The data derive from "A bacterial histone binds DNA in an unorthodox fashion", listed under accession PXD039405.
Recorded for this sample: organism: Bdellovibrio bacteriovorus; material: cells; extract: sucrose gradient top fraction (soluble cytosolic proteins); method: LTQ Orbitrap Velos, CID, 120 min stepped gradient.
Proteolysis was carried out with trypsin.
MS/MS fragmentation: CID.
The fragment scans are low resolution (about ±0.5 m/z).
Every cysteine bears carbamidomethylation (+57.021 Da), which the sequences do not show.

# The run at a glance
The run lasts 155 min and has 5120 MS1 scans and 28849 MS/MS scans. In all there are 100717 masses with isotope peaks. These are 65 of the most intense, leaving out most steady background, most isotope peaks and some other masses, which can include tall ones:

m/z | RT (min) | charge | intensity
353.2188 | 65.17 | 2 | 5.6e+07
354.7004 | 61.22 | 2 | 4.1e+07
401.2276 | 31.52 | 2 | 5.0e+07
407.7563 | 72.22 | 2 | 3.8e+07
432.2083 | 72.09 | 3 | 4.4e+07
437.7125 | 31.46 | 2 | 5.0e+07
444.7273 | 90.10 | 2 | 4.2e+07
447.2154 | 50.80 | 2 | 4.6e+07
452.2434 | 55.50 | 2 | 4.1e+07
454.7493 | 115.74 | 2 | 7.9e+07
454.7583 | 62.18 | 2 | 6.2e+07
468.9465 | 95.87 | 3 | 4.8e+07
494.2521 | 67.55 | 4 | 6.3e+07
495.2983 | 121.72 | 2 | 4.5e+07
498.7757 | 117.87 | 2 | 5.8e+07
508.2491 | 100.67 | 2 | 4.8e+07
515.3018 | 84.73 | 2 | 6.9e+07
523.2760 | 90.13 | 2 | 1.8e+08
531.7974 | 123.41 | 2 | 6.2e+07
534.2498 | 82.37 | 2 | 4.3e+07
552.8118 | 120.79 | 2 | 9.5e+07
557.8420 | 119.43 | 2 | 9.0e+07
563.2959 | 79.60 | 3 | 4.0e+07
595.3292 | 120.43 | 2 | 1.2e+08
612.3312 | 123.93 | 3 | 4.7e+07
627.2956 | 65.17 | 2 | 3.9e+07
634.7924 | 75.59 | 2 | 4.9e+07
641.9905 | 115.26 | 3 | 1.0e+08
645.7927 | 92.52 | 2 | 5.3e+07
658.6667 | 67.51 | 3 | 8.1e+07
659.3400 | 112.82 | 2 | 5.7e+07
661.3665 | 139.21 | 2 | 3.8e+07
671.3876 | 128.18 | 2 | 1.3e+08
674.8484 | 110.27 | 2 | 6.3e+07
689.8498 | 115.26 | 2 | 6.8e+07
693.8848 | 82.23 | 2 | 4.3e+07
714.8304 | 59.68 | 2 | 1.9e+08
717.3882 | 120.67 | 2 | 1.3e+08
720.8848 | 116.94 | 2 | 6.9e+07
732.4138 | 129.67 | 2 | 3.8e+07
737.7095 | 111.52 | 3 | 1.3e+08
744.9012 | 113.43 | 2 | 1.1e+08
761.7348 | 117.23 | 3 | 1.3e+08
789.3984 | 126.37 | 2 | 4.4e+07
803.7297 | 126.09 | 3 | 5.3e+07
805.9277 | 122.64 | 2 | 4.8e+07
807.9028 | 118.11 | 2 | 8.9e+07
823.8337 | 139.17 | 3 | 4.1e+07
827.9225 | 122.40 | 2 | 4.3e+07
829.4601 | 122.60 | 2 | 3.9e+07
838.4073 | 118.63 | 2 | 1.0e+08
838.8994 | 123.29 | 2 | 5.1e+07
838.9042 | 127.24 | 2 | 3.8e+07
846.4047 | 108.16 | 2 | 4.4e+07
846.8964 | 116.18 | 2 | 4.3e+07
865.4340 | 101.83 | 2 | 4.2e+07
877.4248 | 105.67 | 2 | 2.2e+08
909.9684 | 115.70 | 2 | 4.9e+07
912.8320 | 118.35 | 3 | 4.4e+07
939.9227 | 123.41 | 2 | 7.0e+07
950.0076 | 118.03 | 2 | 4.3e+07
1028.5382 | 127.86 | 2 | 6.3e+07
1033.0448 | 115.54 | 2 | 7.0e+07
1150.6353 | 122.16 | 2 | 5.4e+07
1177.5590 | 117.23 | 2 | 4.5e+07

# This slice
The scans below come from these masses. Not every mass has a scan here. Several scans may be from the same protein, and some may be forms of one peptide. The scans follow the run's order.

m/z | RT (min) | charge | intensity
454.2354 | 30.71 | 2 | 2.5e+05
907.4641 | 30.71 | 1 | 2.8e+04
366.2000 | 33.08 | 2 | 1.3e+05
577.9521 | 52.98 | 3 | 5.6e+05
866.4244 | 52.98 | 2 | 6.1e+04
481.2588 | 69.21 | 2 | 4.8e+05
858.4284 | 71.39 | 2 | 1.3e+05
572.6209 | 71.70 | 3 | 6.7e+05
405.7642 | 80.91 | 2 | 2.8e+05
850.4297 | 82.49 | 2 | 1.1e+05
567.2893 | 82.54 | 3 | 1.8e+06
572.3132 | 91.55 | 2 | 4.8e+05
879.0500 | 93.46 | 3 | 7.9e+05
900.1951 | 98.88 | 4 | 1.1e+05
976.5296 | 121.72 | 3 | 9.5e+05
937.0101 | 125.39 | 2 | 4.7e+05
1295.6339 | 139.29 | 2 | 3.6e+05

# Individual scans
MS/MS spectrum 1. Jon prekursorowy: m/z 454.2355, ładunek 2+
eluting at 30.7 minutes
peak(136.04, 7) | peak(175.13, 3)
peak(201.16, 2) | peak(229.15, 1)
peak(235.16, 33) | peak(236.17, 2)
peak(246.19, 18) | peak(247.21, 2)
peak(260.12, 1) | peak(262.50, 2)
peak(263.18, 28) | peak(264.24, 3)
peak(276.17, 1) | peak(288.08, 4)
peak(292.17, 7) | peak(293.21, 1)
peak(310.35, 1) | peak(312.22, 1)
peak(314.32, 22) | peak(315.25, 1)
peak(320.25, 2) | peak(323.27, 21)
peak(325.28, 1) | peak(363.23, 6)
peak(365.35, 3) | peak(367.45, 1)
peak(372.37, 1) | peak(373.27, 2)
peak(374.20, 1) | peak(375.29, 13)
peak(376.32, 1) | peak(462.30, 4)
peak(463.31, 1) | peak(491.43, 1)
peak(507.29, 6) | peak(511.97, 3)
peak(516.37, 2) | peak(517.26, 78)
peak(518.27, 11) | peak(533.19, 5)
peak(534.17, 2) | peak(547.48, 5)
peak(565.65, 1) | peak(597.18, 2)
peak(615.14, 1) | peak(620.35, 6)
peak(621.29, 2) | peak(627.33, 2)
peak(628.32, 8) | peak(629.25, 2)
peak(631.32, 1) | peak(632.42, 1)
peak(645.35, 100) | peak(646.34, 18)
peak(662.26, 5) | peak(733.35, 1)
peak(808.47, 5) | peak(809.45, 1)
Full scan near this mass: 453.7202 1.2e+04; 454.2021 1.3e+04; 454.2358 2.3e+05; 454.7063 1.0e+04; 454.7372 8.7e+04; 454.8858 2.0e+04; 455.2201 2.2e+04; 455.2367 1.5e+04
Matched peaks: 175.13 y1; 246.19 y2; 375.29 y3; 517.26 y5; 645.35 y6; 323.27 y6++; 808.47 y7; 263.18 b2; 462.30 b4; 533.19 b5; 662.26 b6; 628.32 y6-NH3; 314.32 y6-H2O++; 373.27 b3-H2O; 516.37 b5-NH3; 235.16 a2; 363.23 a3; 136.04 immonium Y; 376.32 y3 isotope; 463.31 b4 isotope; 518.27 y5 isotope; 534.17 b5 isotope; 629.25 y6-NH3 isotope; 646.34 y6 isotope; 809.45 y7 isotope
Proposed sequence: VYQAAEAR
Conf.: secure, 99%

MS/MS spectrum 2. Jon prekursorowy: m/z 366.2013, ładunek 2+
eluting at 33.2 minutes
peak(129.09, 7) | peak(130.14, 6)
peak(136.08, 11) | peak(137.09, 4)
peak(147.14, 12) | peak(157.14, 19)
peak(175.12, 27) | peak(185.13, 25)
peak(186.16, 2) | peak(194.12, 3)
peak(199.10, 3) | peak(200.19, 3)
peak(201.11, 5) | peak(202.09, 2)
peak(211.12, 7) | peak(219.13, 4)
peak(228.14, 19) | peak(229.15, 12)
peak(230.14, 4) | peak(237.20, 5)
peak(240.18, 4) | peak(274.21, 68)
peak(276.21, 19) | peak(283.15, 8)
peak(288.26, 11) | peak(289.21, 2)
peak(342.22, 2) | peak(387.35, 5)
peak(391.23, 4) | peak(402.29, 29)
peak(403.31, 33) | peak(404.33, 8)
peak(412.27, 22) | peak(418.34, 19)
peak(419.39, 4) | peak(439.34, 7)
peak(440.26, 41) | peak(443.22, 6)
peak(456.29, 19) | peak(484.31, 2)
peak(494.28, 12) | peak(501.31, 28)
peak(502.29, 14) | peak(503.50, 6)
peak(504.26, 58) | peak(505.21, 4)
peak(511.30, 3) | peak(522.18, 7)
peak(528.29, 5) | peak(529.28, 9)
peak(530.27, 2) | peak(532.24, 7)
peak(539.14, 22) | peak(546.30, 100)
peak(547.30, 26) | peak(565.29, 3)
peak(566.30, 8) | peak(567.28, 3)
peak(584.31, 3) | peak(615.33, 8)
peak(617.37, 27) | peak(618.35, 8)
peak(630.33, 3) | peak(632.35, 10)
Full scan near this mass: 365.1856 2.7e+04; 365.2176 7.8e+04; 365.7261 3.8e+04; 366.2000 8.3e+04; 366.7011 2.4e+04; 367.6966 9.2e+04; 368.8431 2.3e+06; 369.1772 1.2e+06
Matched peaks: 147.14 y1; 276.21 y2; 418.34 y4; 547.30 y5; 274.21 y5++; 185.13 b2; 456.29 b5; 129.09 y1-H2O; 529.28 y5-H2O; 157.14 a2; 419.39 y4 isotope
Proposed sequence: AIEAAEK
Conf.: uncertain, 40%

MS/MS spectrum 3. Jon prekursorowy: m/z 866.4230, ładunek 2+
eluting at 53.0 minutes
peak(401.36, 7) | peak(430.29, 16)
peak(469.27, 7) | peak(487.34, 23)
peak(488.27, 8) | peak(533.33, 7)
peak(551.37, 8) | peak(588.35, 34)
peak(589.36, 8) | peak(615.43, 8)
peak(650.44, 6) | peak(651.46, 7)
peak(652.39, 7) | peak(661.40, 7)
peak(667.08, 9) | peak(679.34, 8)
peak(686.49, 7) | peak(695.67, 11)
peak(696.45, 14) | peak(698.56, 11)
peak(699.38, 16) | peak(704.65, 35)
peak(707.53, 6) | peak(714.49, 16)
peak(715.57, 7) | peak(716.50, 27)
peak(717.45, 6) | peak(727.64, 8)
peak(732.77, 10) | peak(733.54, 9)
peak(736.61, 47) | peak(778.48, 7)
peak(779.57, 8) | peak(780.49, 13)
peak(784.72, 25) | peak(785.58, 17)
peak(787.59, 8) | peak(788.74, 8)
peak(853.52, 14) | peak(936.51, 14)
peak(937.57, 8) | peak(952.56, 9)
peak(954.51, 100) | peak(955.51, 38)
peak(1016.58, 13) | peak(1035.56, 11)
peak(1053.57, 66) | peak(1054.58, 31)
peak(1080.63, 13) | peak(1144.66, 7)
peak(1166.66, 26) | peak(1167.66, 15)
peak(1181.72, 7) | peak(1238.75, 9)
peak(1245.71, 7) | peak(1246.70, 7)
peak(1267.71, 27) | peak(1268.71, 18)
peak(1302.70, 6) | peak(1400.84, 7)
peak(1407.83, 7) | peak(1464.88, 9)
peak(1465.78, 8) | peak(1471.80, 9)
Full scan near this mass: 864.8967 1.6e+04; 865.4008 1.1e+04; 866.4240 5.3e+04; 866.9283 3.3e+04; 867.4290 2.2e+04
Matched peaks: 430.29 y4; 487.34 y5; 588.35 y6; 716.50 y7; 853.52 y8; 954.51 y9; 1053.57 y10; 1166.66 y11; 1267.71 y12; 1471.80 y14; 736.61 y14++; 679.34 b6; 778.48 b7; 1016.58 b9; 1144.66 b10; 1245.71 b11; 1302.70 b12; 469.27 y5-H2O; 699.38 y7-NH3; 936.51 y9-H2O; 1035.56 y10-H2O; 661.40 b6-H2O; 651.46 a6; 488.27 y5 isotope; 589.36 y6 isotope; 717.45 y7 isotope; 937.57 y9-H2O isotope; 955.51 y9 isotope; 1054.58 y10 isotope; 1167.66 y11 isotope; 1246.70 b11 isotope; 1268.71 y12 isotope
Proposed sequence: M[+15.9949]IGM[+15.9949]TLVTHQTGPEGK
Conf.: secure, 99%

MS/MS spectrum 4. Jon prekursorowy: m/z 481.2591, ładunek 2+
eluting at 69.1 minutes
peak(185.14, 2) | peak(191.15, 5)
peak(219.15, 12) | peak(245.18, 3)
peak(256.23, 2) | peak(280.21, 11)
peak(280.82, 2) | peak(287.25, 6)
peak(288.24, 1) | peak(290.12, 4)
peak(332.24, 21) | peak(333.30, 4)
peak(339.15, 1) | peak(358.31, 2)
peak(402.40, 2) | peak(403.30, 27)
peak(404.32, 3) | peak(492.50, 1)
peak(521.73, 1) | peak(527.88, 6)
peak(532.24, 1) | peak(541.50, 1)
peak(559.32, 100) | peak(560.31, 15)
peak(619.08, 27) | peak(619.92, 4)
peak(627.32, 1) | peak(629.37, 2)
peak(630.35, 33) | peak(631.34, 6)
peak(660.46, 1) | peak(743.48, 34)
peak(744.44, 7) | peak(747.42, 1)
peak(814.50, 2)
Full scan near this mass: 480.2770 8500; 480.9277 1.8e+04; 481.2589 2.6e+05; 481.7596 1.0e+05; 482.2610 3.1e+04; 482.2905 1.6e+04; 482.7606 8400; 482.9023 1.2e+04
Matched peaks: 559.32 y5; 280.21 y5++; 630.35 y6; 743.48 y7; 814.50 y8; 219.15 b2; 332.24 b3; 403.30 b4; 629.37 b6; 191.15 a2; 404.32 b4 isotope; 560.31 y5 isotope; 631.34 y6 isotope; 744.44 y7 isotope
Proposed sequence: FALAPEGTR
Conf.: secure, 99%

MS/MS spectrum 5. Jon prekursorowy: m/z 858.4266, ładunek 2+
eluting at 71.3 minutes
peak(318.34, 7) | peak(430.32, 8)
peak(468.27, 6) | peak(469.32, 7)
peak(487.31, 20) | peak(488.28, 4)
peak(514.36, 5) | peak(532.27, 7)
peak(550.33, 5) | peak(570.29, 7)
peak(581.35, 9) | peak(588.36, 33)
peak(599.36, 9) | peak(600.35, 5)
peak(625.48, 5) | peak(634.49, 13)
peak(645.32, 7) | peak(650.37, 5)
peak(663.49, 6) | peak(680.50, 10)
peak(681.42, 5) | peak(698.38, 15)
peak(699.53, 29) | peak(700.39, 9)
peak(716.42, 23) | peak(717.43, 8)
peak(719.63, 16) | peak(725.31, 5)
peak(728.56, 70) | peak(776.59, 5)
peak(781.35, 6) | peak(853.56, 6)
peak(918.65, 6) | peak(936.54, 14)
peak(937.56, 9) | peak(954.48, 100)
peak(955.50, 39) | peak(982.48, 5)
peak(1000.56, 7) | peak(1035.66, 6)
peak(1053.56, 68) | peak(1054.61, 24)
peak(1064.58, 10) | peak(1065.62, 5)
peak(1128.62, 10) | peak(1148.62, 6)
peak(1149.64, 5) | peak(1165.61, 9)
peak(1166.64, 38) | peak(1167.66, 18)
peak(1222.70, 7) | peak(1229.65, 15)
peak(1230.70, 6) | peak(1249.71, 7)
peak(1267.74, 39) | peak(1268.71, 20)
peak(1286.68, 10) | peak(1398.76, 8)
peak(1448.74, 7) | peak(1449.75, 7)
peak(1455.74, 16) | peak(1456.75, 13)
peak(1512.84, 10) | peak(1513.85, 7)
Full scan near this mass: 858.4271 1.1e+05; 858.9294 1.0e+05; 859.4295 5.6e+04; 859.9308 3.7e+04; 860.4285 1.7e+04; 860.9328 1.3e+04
Relative to scan 3, this peptide measures about 15.99 Da lighter. The peaks in common include scan 3's y5, y6, y7, y8, y9, y10, y11 and y12. Moved by the same mass: that scan's b6 to 663.49, b9 to 1000.56, b10 to 1128.62, b11 to 1229.65, b12 to 1286.68.
Matched peaks: 430.32 y4; 487.31 y5; 588.36 y6; 716.42 y7; 853.56 y8; 954.48 y9; 1053.56 y10; 1166.64 y11; 1267.74 y12; 634.49 y12++; 1398.76 y13; 1455.74 y14; 728.56 y14++; 318.34 b3; 550.33 b5; 663.49 b6; 1000.56 b9; 1128.62 b10; 1229.65 b11; 1286.68 b12; 1512.84 b14; 469.32 y5-H2O; 570.29 y6-H2O; 698.38 y7-H2O; 936.54 y9-H2O; 1035.66 y10-H2O; 1148.62 y11-H2O; 1249.71 y12-H2O; 625.48 y12-H2O++; 719.63 y14-H2O++; 532.27 b5-H2O; 645.32 b6-H2O; 982.48 b9-H2O; 488.28 y5 isotope; 717.43 y7 isotope; 937.56 y9-H2O isotope; 955.50 y9 isotope; 1054.61 y10 isotope; 1167.66 y11 isotope; 1230.70 b11 isotope; 1456.75 y14 isotope; 1513.85 b14 isotope
Proposed sequence: M[+15.9949]IGMTLVTHQTGPEGK
Conf.: secure, 99%

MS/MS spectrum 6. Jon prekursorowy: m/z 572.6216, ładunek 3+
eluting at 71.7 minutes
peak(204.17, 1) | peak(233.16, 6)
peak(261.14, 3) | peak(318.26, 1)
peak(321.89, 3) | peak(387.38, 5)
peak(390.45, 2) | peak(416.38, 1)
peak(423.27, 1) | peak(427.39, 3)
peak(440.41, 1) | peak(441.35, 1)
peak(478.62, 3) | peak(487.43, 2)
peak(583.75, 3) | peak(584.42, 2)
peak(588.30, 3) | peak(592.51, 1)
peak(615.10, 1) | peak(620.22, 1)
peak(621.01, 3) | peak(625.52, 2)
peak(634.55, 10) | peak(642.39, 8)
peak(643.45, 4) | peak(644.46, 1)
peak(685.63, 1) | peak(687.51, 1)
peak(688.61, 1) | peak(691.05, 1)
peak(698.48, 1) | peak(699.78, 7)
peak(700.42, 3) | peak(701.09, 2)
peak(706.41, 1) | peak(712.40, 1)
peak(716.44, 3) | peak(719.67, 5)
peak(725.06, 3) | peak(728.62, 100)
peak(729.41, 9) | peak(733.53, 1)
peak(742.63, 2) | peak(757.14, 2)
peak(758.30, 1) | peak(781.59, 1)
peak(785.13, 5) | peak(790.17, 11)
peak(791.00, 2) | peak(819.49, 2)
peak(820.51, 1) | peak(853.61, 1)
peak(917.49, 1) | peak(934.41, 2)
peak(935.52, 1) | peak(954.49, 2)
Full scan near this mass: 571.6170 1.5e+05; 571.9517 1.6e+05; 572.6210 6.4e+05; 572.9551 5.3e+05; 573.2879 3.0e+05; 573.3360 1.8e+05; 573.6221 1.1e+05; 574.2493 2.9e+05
The same neutral mass as scan 5, at another charge and at about the same time. The peaks in common include scan 5's y6, y7, y12++ and y14++.
Matched peaks: 588.30 y6; 716.44 y7; 427.39 y8++; 583.75 y11++; 634.55 y12++; 699.78 y13++; 728.62 y14++; 785.13 y15++; 261.14 b2; 757.14 b14++; 233.16 a2
Proposed sequence: M[+15.9949]IGMTLVTHQTGPEGK
Conf.: secure, 99%

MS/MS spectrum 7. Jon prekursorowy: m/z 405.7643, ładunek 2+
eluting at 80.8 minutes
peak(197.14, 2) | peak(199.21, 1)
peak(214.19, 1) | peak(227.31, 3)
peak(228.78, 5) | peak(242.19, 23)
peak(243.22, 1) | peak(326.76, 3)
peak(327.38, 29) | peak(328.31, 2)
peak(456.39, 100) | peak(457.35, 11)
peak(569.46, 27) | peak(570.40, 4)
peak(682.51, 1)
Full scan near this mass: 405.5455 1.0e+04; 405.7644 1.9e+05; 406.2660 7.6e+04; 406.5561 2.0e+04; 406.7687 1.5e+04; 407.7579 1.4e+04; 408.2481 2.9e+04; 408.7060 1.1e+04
Matched peaks: 456.39 y4; 228.78 y4++; 569.46 y5; 242.19 b3; 214.19 a3; 327.38 a4; 457.35 y4 isotope; 570.40 y5 isotope
Proposed sequence: AGILPIAR
Conf.: probable, 90%

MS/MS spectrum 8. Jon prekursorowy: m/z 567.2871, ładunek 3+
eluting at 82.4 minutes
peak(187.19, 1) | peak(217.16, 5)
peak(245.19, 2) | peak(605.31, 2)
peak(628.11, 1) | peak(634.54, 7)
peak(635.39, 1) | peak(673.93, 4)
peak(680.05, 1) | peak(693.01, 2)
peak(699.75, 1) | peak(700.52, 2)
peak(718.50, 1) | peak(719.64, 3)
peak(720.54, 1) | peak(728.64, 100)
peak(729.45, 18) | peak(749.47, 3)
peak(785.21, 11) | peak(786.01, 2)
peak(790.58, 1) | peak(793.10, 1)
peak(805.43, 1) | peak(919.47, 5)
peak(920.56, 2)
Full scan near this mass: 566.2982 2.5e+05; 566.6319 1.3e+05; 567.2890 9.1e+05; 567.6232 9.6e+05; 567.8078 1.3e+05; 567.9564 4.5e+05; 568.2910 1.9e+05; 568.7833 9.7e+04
Relative to scan 6, this peptide measures about 16.00 Da lighter. The peaks in common include that scan's y12++, y14++ and y15++. Moved by the same mass: that scan's b2 to 245.19.
Matched peaks: 634.54 y12++; 728.64 y14++; 785.21 y15++; 245.19 b2; 719.64 y14-H2O++; 217.16 a2
Proposed sequence: MIGMTLVTHQTGPEGK
Conf.: probable, 90%

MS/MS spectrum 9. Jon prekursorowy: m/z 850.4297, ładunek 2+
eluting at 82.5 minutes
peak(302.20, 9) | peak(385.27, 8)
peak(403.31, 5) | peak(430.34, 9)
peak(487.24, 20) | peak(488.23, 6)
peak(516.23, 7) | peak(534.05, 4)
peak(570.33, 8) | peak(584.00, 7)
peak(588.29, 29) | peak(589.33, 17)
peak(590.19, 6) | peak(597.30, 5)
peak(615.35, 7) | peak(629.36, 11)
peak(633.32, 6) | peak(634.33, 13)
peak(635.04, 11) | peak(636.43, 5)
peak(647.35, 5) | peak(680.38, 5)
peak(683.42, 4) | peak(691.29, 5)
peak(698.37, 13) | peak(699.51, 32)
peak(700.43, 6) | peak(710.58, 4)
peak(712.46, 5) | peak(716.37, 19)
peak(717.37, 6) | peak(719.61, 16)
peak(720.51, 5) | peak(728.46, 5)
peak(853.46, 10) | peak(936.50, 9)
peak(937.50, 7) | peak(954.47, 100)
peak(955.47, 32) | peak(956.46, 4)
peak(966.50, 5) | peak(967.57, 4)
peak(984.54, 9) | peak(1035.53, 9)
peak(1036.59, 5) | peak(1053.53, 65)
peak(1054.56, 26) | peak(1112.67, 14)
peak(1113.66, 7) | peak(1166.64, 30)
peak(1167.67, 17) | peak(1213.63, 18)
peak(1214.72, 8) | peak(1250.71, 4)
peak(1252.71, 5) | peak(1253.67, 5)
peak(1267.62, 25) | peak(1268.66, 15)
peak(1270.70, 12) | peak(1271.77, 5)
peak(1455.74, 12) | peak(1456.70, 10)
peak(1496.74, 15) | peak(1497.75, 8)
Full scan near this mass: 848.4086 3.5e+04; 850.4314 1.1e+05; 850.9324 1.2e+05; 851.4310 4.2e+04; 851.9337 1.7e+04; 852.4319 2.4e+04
Against scan 5, the neutral mass is about 15.99 Da lighter. The peaks in common include that scan's y7, y8, y9, y10, y11, y12, y12++ and y14. Shifted by that mass: that scan's b3 to 302.20, b6 to 647.35, b9 to 984.54, b10 to 1112.67, b11 to 1213.63.
Matched peaks: 430.34 y4; 487.24 y5; 588.29 y6; 716.37 y7; 853.46 y8; 954.47 y9; 1053.53 y10; 1166.64 y11; 584.00 y11++; 1267.62 y12; 634.33 y12++; 1455.74 y14; 302.20 b3; 647.35 b6; 984.54 b9; 1112.67 b10; 1213.63 b11; 1270.70 b12; 1496.74 b14; 570.33 y6-H2O; 698.37 y7-H2O; 936.50 y9-H2O; 1035.53 y10-H2O; 1250.71 y12-NH3; 719.61 y14-H2O++; 516.23 b5-H2O; 629.36 b6-H2O; 966.50 b9-H2O; 1252.71 b12-H2O; 488.23 y5 isotope; 717.37 y7 isotope; 955.47 y9 isotope; 1054.56 y10 isotope; 1113.66 b10 isotope; 1167.67 y11 isotope; 1214.72 b11 isotope; 1268.66 y12 isotope; 1271.77 b12 isotope; 1456.70 y14 isotope; 1497.75 b14 isotope
Proposed sequence: MIGMTLVTHQTGPEGK
Conf.: secure, 99%

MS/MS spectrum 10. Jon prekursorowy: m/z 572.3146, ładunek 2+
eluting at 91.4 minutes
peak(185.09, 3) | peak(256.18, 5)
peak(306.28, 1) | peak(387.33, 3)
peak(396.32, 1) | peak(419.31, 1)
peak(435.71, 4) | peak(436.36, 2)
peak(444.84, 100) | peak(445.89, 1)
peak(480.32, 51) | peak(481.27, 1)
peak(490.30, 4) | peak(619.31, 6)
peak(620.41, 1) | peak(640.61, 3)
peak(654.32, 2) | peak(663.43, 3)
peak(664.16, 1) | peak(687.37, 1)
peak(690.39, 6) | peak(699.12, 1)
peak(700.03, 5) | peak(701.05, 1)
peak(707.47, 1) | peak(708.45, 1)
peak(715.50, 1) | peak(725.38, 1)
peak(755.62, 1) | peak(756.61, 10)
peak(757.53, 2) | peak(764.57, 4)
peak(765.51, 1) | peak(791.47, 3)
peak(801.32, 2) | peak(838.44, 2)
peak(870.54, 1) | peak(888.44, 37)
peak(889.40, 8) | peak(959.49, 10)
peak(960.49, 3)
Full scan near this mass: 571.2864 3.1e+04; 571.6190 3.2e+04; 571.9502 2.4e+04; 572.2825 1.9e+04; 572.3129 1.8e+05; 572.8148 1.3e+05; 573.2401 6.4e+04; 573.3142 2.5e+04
Matched peaks: 490.30 y4; 619.31 y5; 690.39 y6; 791.47 y7; 888.44 y8; 444.84 y8++; 959.49 y9; 480.32 y9++; 185.09 b2; 256.18 b3; 654.32 b7; 725.38 b8; 838.44 b9; 387.33 y7-H2O++; 435.71 y8-H2O++; 620.41 y5 isotope; 889.40 y8 isotope; 960.49 y9 isotope
Proposed sequence: ALAPTAEALMR
Conf.: secure, 99%

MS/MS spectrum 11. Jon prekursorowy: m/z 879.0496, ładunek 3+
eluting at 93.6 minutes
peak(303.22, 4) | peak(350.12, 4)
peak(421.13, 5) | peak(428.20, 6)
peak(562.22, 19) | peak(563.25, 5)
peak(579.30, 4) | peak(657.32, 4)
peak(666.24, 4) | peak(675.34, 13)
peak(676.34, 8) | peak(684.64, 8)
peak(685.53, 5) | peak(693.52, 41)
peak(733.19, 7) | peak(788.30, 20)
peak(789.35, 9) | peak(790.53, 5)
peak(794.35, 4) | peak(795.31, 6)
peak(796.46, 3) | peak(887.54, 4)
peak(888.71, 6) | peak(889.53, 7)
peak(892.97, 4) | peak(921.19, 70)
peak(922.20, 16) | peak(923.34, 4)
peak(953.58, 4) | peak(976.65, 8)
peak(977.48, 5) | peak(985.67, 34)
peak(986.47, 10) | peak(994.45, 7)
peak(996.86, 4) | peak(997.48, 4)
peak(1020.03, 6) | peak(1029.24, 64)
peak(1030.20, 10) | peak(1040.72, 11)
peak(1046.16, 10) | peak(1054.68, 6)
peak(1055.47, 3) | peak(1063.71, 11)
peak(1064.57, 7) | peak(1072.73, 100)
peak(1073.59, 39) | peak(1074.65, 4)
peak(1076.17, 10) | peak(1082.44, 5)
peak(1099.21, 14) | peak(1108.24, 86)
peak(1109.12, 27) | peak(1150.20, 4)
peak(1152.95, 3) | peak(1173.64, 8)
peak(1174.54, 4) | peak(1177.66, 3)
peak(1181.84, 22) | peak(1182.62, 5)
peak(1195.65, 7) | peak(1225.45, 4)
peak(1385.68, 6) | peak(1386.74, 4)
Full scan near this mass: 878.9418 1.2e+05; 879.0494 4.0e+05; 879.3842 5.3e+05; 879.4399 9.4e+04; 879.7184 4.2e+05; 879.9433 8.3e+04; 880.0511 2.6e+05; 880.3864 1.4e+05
Matched peaks: 657.32 y6; 794.35 y7; 994.45 y9; 921.19 y17++; 985.67 y18++; 1029.24 y19++; 1072.73 y20++; 1108.24 y21++; 1181.84 y22++; 788.30 y22+++; 421.13 b4; 579.30 b6; 666.24 b7; 795.31 b8; 1152.95 b22++; 428.20 y4-H2O; 1063.71 y20-H2O++; 1099.21 y21-H2O++; 562.22 b6-NH3; 976.65 y18-H2O++ or y9-H2O; 563.25 b6-NH3 isotope; 796.46 b8 isotope
Proposed sequence: AAMM[+15.9949]ASSEGGM[+15.9949]DIEEVAEHNPDAIK
Conf.: uncertain, 55%
Also possible: AAM[+15.9949]MASSEGGM[+15.9949]DIEEVAEHNPDAIK - uncertain, 40%
Positional isomers that this scan does not fully resolve.

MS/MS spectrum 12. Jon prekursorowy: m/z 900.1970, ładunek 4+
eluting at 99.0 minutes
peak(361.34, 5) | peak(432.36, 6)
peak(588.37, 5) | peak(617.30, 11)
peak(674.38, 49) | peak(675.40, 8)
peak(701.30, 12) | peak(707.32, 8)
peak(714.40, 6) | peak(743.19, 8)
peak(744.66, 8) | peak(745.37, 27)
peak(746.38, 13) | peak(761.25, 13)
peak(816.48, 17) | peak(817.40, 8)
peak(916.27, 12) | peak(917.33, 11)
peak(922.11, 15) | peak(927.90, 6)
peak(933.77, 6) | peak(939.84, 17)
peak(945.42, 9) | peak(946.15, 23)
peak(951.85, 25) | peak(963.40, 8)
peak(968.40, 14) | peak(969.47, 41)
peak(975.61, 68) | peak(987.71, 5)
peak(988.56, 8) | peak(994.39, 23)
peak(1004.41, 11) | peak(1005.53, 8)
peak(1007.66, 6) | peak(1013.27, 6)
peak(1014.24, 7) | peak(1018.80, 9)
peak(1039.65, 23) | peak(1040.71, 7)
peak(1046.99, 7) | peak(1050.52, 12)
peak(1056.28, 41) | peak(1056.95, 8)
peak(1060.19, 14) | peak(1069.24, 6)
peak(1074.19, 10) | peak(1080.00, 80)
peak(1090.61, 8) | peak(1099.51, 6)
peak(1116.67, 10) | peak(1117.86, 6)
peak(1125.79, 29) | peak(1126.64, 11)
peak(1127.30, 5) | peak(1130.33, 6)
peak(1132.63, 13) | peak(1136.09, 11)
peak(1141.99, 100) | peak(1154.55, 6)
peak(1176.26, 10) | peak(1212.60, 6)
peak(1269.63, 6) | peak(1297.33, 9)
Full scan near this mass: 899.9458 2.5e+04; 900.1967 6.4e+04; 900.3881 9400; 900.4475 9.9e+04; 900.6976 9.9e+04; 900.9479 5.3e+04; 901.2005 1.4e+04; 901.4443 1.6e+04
Matched peaks: no ion series assigned
Proposed sequence: unassigned

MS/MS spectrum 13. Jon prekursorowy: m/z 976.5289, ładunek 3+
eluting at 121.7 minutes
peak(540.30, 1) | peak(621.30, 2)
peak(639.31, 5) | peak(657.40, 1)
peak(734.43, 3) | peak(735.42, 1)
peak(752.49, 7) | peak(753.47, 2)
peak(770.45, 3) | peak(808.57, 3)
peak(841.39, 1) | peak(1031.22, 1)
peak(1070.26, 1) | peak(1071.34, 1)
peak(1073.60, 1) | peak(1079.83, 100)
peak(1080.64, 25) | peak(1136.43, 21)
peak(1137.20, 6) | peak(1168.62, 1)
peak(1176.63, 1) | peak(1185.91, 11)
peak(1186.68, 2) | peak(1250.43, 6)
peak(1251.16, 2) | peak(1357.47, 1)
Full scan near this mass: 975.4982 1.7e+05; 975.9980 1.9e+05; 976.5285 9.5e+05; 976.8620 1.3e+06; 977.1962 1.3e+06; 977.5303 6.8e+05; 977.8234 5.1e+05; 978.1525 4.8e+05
Matched peaks: 1079.83 y19++; 1136.43 y20++; 1185.91 y21++; 1250.43 y22++; 657.40 b6; 770.45 b7; 639.31 b6-H2O; 752.49 b7-H2O; 753.47 b7-H2O isotope
Proposed sequence: TITLEVLPPVSTEGYTIEDRPVLQEK
Conf.: uncertain, 60%

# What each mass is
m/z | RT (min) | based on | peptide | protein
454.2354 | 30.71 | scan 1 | VYQAAEAR | Putative lysophosphatidic acid acyltransferase (Q6MM04)
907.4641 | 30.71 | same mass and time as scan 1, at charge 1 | VYQAAEAR | Putative lysophosphatidic acid acyltransferase (Q6MM04)
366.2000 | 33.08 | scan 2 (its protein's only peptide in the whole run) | AIEAAEK (only a guess) | ydiU (or a close relative), if the peptide is right (rests on one peptide)
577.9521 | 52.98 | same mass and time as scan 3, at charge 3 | M[+15.9949]IGM[+15.9949]TLVTHQTGPEGK | sucC
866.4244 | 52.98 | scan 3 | M[+15.9949]IGM[+15.9949]TLVTHQTGPEGK | sucC
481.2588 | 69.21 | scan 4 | FALAPEGTR | Putative lysophosphatidic acid acyltransferase (Q6MM04)
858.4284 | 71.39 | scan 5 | M[+15.9949]IGMTLVTHQTGPEGK | sucC
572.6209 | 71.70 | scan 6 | M[+15.9949]IGMTLVTHQTGPEGK | sucC
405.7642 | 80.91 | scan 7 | AGILPIAR | Putative lysophosphatidic acid acyltransferase (Q6MM04)
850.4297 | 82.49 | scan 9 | MIGMTLVTHQTGPEGK | sucC
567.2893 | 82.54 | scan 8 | MIGMTLVTHQTGPEGK | sucC
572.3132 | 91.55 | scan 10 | ALAPTAEALMR | YchJ-like middle NTF2-like domain-containing protein (Q6MNE2)
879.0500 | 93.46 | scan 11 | AAMM[+15.9949]ASSEGGM[+15.9949]DIEEVAEHNPDAIK (site uncertain) | sucC
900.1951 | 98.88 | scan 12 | unassigned | -
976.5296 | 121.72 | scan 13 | TITLEVLPPVSTEGYTIEDRPVLQEK (uncertain) | Putative lysophosphatidic acid acyltransferase (Q6MM04), if the peptide is right
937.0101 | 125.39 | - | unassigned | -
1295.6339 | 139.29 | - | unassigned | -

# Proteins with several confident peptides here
- Scans 1, 4 and 7: 3 peptides of Putative lysophosphatidic acid acyltransferase (Bd1844, Q6MM04). These scans cover residues 117-124, 133-140 and 147-155 of its 245 residues. Scan 13 may belong here too.
- Scans 3, 5, 6, 8, 9 and 11: 2 peptides of Succinate--CoA ligase [ADP-forming] subunit beta (sucC, Q6MGW1). These scans cover residues 76-91 and 121-145 of its 387 residues.